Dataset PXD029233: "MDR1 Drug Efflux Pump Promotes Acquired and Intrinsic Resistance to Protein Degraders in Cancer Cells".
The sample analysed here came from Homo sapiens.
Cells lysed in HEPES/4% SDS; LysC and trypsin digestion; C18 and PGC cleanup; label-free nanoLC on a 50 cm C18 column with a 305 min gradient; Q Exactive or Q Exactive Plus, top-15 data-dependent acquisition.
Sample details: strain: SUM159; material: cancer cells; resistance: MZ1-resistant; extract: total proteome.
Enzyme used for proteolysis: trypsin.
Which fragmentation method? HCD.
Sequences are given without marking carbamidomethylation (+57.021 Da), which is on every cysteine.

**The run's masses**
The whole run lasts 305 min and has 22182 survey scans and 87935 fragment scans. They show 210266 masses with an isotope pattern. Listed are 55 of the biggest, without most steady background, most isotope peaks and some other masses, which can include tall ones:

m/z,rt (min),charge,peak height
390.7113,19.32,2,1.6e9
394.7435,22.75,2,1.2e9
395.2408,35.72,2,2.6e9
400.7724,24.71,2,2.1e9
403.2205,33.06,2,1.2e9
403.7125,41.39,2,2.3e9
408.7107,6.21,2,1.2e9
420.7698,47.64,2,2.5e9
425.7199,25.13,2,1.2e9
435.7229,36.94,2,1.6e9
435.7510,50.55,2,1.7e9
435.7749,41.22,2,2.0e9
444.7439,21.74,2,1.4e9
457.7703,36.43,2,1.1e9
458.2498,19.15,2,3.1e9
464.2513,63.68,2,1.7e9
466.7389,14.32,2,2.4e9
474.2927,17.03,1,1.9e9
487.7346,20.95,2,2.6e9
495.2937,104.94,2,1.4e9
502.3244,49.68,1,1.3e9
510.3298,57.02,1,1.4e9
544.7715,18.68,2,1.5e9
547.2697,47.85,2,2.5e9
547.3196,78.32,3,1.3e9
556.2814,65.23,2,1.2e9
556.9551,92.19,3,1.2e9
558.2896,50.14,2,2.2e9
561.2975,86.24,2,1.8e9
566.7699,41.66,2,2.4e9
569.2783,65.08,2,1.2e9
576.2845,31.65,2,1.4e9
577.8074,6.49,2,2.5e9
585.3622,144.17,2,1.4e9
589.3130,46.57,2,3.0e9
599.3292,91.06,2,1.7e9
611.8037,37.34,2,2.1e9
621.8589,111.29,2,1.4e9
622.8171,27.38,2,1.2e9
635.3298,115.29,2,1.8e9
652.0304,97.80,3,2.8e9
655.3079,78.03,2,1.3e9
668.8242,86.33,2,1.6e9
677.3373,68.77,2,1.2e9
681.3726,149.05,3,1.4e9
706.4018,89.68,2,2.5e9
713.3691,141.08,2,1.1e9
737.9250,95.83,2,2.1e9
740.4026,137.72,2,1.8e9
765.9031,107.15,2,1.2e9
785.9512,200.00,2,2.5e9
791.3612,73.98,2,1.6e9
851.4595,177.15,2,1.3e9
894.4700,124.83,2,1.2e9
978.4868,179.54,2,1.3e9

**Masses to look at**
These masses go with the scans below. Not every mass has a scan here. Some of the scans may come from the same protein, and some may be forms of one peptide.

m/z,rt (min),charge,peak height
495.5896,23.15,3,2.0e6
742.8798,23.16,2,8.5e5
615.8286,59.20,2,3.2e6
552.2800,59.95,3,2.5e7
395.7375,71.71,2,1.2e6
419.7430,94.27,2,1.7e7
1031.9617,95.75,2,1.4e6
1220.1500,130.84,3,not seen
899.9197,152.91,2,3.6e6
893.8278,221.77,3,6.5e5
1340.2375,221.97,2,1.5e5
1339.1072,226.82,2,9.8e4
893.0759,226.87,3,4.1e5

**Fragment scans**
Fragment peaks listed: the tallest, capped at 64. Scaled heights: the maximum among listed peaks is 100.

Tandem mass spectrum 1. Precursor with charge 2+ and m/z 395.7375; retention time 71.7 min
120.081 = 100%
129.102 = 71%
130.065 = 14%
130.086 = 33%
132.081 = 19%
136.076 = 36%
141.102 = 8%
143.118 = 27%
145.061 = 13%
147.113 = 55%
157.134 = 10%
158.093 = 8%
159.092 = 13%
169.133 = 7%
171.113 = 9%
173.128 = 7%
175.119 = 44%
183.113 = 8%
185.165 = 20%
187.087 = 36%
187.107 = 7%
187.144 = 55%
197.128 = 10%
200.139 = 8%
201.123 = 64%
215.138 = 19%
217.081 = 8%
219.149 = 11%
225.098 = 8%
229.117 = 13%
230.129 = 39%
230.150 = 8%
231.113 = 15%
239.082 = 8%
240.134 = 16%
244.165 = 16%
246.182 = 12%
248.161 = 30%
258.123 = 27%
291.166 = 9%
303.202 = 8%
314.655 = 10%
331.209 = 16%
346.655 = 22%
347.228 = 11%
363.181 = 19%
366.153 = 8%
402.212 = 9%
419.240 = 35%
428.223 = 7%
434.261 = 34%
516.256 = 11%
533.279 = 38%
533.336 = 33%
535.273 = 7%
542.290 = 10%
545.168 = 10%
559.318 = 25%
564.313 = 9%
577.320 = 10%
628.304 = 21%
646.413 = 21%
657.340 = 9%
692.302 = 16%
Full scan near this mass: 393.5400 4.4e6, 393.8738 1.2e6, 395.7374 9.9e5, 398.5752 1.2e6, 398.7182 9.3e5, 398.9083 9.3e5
Interpretation: GTVVSSIK (90%)
Source protein: Synaptopodin-2 (SYNPO2, Q9UMS6)
Identified fragments: 129.102 [y1-H2O], 130.086 [y1-NH3], 147.113 [y1], 230.150 [a3], 240.134 [b3-H2O], 347.228 [y3], 434.261 [y4], 533.336 [y5]

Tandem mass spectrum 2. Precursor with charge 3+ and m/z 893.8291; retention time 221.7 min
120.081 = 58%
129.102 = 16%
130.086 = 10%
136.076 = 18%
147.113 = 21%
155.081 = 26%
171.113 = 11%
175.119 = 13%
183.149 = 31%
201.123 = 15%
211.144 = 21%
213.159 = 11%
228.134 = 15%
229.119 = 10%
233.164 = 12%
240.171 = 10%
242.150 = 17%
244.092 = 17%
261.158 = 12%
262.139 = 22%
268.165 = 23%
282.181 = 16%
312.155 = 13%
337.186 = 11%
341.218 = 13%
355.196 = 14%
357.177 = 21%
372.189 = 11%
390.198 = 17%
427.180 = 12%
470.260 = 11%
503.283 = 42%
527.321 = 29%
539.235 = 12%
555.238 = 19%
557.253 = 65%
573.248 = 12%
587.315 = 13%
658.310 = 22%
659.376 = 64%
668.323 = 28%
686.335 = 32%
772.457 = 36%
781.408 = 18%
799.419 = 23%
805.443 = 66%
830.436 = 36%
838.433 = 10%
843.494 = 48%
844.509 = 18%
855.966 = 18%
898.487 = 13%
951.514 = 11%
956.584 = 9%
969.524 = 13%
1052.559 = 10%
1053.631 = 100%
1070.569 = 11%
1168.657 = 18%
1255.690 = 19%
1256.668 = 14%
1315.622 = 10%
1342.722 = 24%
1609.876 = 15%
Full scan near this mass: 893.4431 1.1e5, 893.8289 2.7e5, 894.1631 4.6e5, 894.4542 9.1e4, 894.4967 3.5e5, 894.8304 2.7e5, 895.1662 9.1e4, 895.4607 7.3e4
Interpretation: ESLDQIIVATPGLSSDPIALGVLQDK (90%)
Source protein: Ubiquitin-like protein 7 (UBL7, Q96S82)
Identified fragments: 129.102 [y1-H2O], 130.086 [y1-NH3], 147.113 [y1], 155.081 [internal PG], 171.113 [internal VA], 183.149 [internal PI-CO], 201.123 [internal SL], 211.144 [internal PI], 213.159 [internal IV], 229.119 [internal LD], 242.150 [internal QI], 244.092 [internal DQ], 262.139 [y2], 268.165 [internal PGL], 282.181 [internal PIA], 312.155 [b3-H2O], 341.218 [internal VLQ], 355.196 [internal PGLS], 357.177 [internal LDQ], 372.189 [y3-H2O], 390.198 [y3], 427.180 [b4-H2O], 470.260 [internal LDQI], 503.283 [y4], 527.321 [y10 2+], 555.238 [b5-H2O], 557.253 [internal PGLSSD], 573.248 [b5], 659.376 [y6], 668.323 [b6-H2O], 686.335 [b6], 772.457 [y7], 781.408 [b7-H2O], 799.419 [b7], 805.443 [y16 2+], 843.494 [y8], 855.966 [y17 2+], 898.487 [b8], 951.514 [b9-H2O], 956.584 [y9], 969.524 [b9], 1052.559 [b10-H2O], 1053.631 [y10], 1070.569 [b10], 1168.657 [y11], 1255.690 [y12], 1342.722 [y13], 1609.876 [y16]

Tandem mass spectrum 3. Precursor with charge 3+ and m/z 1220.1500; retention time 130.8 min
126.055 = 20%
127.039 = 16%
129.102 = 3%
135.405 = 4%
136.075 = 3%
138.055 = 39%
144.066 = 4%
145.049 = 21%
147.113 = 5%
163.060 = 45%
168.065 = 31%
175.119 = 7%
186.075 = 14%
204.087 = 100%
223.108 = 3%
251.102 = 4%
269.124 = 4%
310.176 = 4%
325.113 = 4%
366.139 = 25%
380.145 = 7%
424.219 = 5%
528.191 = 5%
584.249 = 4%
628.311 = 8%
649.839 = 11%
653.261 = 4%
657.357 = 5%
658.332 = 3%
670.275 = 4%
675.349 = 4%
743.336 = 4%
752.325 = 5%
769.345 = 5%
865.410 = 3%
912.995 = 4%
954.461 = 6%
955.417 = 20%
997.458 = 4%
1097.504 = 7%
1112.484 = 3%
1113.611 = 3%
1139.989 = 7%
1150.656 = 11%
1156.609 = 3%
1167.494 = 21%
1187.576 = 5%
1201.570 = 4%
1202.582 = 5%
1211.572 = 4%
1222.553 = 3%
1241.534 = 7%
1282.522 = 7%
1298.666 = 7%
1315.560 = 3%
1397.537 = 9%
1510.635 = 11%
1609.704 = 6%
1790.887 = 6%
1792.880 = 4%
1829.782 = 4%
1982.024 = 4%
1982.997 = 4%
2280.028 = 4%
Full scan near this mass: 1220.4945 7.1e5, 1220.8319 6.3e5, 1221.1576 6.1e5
Interpretation: N[Glycan:HexNAc2Hex6]ATYGYVLDDPDPDDGFNYK via the M+1 peak (90%)
Source protein: Calumenin (CALU, O43852)
Identified fragments: 129.102 [y1-H2O], 136.075 [imm(Y)], 138.055 [HexNAc fragment], 144.066 [HexNAc fragment], 147.113 [y1], 168.065 [HexNAc-2H2O], 186.075 [HexNAc-H2O], 204.087 [HexNAc], 269.124 [b3-H2O], 310.176 [y2], 366.139 [HexHexNAc], 424.219 [y3], 528.191 [Hex2HexNAc], 584.249 [y10 2+], 628.311 [y5], 653.261 [b6-NH3], 670.275 [b6], 743.336 [y6], 752.325 [b7-NH3], 769.345 [b7], 865.410 [b8-NH3], 955.417 [y8], 997.458 [b9], 1112.484 [b10], 1139.989 [Y0 2+], 1167.494 [y10], 1241.534 [Y1 2+], 1282.522 [y11], 1397.537 [y12], 1510.635 [y13], 1609.704 [y14], 1829.782 [y16]

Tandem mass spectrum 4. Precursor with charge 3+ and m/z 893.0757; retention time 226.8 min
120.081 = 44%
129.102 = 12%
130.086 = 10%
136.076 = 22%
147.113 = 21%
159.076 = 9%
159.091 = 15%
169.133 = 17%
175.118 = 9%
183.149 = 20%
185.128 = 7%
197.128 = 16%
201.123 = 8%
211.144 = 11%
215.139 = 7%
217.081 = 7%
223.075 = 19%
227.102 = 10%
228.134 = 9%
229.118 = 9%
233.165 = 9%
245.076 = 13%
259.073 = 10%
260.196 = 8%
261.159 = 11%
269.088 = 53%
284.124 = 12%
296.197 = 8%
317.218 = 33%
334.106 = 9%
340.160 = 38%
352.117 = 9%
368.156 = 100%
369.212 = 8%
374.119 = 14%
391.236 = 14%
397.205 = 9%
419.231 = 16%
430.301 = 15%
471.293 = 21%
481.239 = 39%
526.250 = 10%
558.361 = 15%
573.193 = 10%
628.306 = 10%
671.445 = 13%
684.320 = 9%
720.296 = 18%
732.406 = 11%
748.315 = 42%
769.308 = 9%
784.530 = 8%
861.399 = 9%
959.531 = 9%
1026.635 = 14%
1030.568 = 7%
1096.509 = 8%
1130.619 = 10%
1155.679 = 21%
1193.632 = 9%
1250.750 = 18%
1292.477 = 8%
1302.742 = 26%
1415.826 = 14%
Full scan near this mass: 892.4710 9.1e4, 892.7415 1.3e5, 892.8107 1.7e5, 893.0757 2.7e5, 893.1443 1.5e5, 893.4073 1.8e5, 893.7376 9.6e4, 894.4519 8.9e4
Interpretation: WDFAAEPEDCAPVVVELPEGIEM[Oxidation]G via the M+1 peak (90%)
Source protein: Protein AAR2 homolog (AAR2, Q9Y312)
Identified fragments: 120.081 [imm(F)], 159.076 [y2-CH4SO], 159.091 [imm(W)], 223.075 [y2], 334.106 [y3-H2O], 352.117 [y3], 684.320 [y7-CH4SO], 720.296 [b6], 748.315 [y7], 861.399 [y8], 1292.477 [b11]

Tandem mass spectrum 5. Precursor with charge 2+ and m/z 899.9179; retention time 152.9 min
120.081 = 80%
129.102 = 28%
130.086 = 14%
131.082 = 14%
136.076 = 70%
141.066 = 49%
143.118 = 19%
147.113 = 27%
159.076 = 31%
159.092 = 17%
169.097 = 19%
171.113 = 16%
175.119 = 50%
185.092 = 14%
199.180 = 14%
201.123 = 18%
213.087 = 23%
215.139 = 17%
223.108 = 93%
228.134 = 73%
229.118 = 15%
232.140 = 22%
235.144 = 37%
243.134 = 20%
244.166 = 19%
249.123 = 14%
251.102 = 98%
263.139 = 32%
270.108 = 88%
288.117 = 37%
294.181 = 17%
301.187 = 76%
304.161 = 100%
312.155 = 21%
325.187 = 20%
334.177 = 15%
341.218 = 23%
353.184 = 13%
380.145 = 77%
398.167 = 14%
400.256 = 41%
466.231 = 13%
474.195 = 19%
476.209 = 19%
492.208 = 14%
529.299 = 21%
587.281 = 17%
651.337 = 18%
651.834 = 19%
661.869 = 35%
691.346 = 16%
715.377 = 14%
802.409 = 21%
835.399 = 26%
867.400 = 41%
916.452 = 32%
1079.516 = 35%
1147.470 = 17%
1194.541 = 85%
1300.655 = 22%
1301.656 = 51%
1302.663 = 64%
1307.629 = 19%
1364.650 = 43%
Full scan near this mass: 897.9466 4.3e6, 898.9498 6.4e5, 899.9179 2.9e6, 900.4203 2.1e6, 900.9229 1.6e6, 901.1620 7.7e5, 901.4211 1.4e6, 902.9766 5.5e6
Interpretation: GTEFGIDYNSWEVGPK (99%)
Source protein: Protein AAR2 homolog (AAR2, Q9Y312)
Identified fragments: 120.081 [imm(F)], 129.102 [y1-H2O], 130.086 [y1-NH3], 131.082 [a2], 136.076 [imm(Y)], 141.066 [b2-H2O], 143.118 [internal GI-CO], 147.113 [y1], 159.076 [b2], 159.092 [imm(W)], 171.113 [internal GI], 201.123 [internal ID-CO], 229.118 [internal ID], 244.166 [y2], 270.108 [b3-H2O], 288.117 [b3], 301.187 [y3], 400.256 [y4], 474.195 [b5-H2O], 492.208 [b5], 529.299 [y5], 587.281 [b6-H2O], 715.377 [y6], 802.409 [y7], 916.452 [y8], 1079.516 [y9], 1194.541 [y10], 1307.629 [y11], 1364.650 [y12]

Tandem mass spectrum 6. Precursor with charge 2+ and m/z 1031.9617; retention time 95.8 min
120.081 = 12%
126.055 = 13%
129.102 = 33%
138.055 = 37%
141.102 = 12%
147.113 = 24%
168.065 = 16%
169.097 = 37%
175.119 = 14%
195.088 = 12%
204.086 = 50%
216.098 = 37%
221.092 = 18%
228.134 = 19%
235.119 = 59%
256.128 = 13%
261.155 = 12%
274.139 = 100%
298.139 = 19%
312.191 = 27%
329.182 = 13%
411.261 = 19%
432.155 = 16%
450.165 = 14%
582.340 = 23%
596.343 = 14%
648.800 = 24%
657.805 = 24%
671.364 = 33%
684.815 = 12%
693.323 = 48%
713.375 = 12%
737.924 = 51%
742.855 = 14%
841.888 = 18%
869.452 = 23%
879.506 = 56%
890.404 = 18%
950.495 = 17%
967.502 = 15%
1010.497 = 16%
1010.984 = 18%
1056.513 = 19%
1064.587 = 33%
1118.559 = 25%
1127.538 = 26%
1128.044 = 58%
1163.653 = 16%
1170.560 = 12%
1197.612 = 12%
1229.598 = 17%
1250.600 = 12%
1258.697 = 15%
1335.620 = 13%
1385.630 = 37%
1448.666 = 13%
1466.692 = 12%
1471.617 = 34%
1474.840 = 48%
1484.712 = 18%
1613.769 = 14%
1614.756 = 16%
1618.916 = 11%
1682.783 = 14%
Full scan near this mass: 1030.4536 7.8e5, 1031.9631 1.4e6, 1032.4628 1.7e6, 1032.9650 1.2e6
Interpretation: HPHDIIDDINSGAVECP[Oxidation]AS (40%)
Source protein: Large ribosomal subunit protein uL11 (RPL12, P30050), if the peptide is right
Identified fragments: 216.098 [internal SGA], 228.134 [internal GAV], 235.119 [b2], 432.155 [y4-H2O], 450.165 [y4], 648.800 [b12-H2O 2+], 657.805 [b12 2+], 684.815 [b13-NH3 2+], 693.323 [b13 2+], 713.375 [b6], 742.855 [b14 2+], 1056.513 [b9], 1170.560 [b10], 1385.630 [b13], 1466.692 [b14-H2O], 1484.712 [b14], 1613.769 [b15]

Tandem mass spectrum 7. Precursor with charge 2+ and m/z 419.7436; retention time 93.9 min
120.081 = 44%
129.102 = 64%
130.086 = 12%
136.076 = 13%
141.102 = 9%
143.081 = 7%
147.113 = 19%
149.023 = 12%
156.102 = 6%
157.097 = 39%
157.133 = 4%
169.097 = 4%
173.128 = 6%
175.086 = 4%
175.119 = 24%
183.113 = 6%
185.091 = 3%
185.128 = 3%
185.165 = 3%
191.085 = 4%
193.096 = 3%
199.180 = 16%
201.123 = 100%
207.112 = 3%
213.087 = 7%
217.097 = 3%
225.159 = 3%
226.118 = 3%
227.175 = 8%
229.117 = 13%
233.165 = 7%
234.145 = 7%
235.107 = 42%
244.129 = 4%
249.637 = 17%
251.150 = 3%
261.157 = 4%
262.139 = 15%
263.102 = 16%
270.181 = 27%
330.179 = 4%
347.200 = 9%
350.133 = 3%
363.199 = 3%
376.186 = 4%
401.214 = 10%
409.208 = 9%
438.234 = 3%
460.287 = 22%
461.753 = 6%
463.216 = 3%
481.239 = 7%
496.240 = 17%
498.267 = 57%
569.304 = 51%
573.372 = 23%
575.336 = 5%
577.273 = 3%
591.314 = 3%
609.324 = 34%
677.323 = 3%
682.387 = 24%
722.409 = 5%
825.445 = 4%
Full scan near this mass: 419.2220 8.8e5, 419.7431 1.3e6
Interpretation: GVLM[Oxidation]FKK (65%)
Source protein: Synaptopodin-2 (SYNPO2, Q9UMS6) (or a close relative), if the peptide is right
Identified fragments: 120.081 [imm(F)], 129.102 [a2], 130.086 [y1-NH3], 147.113 [y1], 157.097 [b2], 270.181 [b3], 682.387 [y5]
Another precursor seems to contribute: DILSFDK (2+), giving 229.117 [b2], 262.139 [y2], 409.208 [y3], 496.240 [y4], 609.324 [y5], 722.409 [y6]

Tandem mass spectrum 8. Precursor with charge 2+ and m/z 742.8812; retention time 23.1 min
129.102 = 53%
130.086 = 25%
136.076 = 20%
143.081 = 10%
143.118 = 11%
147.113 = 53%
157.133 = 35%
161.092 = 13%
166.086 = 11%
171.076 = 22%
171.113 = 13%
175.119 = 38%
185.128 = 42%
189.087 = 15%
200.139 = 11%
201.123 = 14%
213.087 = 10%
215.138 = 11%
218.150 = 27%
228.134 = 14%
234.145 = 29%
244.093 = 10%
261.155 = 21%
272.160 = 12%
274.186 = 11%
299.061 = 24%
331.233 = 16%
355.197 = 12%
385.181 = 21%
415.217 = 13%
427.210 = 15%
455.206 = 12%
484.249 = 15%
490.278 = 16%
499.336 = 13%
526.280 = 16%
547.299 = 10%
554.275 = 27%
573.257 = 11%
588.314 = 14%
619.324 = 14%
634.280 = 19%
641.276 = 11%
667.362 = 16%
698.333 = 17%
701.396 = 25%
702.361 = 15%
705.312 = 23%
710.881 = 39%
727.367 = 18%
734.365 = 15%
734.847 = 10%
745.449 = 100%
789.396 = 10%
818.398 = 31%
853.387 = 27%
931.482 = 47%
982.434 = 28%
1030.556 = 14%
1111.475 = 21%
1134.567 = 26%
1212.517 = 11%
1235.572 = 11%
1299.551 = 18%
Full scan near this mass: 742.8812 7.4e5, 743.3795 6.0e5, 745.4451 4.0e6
Interpretation: LGM[Oxidation]HVIIAGNNDSK (99%)
Source protein: Polyprenol dehydrogenase (DHRSX, Q8N5I4)
Identified fragments: 129.102 [y1-H2O], 130.086 [y1-NH3], 143.118 [a2], 147.113 [y1], 171.113 [b2], 234.145 [y2], 427.210 [a4], 455.206 [b4], 490.278 [b5-CH4SO], 526.280 [a5], 554.275 [b5], 634.280 [y6], 667.362 [b6], 705.312 [y7], 710.881 [parent-CH4SO 2+], 734.365 [parent-NH3 2+], 818.398 [y8], 931.482 [y9], 1030.556 [y10]
Another precursor seems to contribute: LASTEESM[Oxidation]CQLAK (2+), giving 185.128 [b2], 218.150 [y2], 272.160 [b3], 331.233 [y3], 619.324 [y5], 853.387 [y7], 982.434 [y8], 1111.475 [y9], 1212.517 [y10], 1299.551 [y11]

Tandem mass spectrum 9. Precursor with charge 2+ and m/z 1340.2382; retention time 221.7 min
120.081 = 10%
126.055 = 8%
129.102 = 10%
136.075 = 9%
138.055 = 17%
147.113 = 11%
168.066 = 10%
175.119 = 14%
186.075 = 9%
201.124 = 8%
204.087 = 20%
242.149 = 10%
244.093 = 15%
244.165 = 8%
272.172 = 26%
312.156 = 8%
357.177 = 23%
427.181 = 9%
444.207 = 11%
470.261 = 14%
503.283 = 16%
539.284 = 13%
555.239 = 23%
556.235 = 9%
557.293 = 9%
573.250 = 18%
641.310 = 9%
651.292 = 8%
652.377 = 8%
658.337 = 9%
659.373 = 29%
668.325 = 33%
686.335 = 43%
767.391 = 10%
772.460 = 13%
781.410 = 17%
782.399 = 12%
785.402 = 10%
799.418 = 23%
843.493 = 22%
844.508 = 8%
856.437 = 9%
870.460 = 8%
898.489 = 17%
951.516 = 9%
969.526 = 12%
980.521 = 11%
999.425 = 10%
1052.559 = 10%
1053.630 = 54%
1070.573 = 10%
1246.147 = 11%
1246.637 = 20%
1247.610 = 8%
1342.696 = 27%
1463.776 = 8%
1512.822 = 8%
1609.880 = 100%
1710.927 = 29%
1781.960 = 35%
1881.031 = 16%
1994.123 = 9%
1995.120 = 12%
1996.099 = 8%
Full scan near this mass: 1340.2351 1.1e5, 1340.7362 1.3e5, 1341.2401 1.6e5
The same neutral mass as scan 2, in a different charge state and at about the same time. Shared peaks include that scan's b10, y1, y4, y6, y7, y8, y10 and y16.
Interpretation: ESLDQIIVATPGLSSDPIALGVLQDK (90%)
Source protein: Ubiquitin-like protein 7 (UBL7, Q96S82)
Identified fragments: 129.102 [y1-H2O], 147.113 [y1], 201.124 [internal SL], 242.149 [internal QI], 244.093 [internal DQ], 312.156 [b3-H2O], 357.177 [internal LDQ], 427.181 [b4-H2O], 444.207 [internal SLDQ], 470.261 [internal LDQI], 503.283 [y4], 555.239 [b5-H2O], 573.250 [b5], 658.337 [a6], 659.373 [y6], 668.325 [b6-H2O], 686.335 [b6], 772.460 [y7], 781.410 [b7-H2O], 782.399 [b7-NH3], 799.418 [b7], 843.493 [y8], 898.489 [b8], 951.516 [b9-H2O], 969.526 [b9], 1052.559 [b10-H2O], 1053.630 [y10], 1070.573 [b10], 1512.822 [y15], 1609.880 [y16], 1710.927 [y17], 1781.960 [y18], 1881.031 [y19], 1994.123 [y20], 1995.120 [y20 13C]

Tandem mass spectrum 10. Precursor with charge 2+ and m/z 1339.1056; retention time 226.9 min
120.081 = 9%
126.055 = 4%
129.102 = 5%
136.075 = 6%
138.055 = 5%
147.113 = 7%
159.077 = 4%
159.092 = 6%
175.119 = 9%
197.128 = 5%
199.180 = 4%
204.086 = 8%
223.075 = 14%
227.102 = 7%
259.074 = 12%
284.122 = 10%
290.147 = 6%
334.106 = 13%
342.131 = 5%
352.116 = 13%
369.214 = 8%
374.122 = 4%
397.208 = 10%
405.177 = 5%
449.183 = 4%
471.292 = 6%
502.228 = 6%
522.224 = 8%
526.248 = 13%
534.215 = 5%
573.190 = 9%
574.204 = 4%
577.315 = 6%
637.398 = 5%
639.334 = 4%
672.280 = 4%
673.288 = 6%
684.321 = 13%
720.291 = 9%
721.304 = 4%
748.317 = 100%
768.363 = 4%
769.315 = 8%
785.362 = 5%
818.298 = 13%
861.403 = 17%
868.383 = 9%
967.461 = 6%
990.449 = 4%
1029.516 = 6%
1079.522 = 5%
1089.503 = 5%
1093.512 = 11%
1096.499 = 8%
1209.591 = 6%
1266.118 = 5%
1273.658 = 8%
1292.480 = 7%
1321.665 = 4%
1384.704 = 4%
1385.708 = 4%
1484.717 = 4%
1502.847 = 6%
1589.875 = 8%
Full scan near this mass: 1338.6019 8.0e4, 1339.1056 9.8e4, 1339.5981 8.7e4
Interpretation: WDFAAEPEDCAPVVVELPEGIEM[Oxidation]G via the M+1 peak (90%)
Source protein: Protein AAR2 homolog (AAR2, Q9Y312)
Identified fragments: 120.081 [imm(F)], 159.077 [y2-CH4SO], 159.092 [imm(W)], 223.075 [y2], 284.122 [internal PEG], 334.106 [y3-H2O], 342.131 [internal PED], 352.116 [y3], 397.208 [internal LPEG], 405.177 [internal DFAA], 449.183 [b3], 522.224 [y5], 526.248 [internal PEGIE], 673.288 [internal PEGIEM[Oxidation]], 684.321 [y7-CH4SO], 720.291 [b6], 748.317 [y7], 861.403 [y8], 990.449 [y9], 1089.503 [y10], 1292.480 [b11], 1384.704 [y13], 1385.708 [y13 13C]

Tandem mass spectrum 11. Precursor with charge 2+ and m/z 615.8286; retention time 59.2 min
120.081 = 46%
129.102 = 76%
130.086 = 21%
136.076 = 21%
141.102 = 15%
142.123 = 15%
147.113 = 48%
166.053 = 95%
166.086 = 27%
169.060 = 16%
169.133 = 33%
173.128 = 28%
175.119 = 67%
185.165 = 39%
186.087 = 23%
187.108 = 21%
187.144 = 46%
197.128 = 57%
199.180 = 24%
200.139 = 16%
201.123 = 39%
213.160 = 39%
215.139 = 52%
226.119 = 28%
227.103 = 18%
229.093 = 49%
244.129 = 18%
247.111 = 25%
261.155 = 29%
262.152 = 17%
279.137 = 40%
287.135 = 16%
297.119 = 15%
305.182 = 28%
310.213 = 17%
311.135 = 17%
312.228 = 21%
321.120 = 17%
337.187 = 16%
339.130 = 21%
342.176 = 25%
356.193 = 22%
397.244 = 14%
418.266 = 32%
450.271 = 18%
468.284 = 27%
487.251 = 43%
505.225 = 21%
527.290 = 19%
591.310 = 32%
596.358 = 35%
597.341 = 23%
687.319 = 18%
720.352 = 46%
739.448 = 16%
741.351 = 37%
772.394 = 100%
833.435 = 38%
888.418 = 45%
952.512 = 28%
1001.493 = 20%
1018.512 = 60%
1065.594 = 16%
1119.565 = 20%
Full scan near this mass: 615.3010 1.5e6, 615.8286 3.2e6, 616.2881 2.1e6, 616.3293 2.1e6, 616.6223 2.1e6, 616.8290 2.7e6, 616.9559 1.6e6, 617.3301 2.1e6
Interpretation: IVVM[Oxidation]PGGGITDR (90%)
Source protein: Copper homeostasis protein cutC homolog (CUTC, Q9NTM9)
Identified fragments: 175.119 [y1], 185.165 [a2], 213.160 [b2], 312.228 [b3], 487.251 [y4-NH3], 772.394 [y8]

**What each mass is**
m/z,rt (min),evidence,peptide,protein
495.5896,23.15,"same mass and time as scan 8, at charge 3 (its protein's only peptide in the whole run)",LGM[Oxidation]HVIIAGNNDSK,DHRSX (rests on one peptide)
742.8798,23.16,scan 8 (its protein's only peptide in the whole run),LGM[Oxidation]HVIIAGNNDSK,DHRSX (rests on one peptide)
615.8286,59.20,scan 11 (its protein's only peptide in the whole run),IVVM[Oxidation]PGGGITDR,CUTC (rests on one peptide)
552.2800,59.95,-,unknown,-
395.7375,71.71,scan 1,GTVVSSIK,SYNPO2
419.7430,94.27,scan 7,GVLM[Oxidation]FKK (uncertain),"SYNPO2 (or a close relative), if the peptide is right"
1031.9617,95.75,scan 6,HPHDIIDDINSGAVECP[Oxidation]AS (only a guess),"RPL12, if the peptide is right"
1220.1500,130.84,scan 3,N[Glycan:HexNAc2Hex6]ATYGYVLDDPDPDDGFNYK via the M+1 peak,CALU
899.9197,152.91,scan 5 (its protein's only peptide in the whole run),GTEFGIDYNSWEVGPK,AAR2 (rests on one peptide)
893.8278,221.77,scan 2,ESLDQIIVATPGLSSDPIALGVLQDK,UBL7
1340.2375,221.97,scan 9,ESLDQIIVATPGLSSDPIALGVLQDK,UBL7
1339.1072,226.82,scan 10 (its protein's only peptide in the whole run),WDFAAEPEDCAPVVVELPEGIEM[Oxidation]G via the M+1 peak,AAR2 (rests on one peptide)
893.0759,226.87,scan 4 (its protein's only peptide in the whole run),WDFAAEPEDCAPVVVELPEGIEM[Oxidation]G via the M+1 peak,AAR2 (rests on one peptide)

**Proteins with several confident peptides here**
- Scans 4, 5 and 10: 2 peptides of Protein AAR2 homolog (AAR2, Q9Y312). These scans cover residues 29-44 and 361-384 of its 384 residues.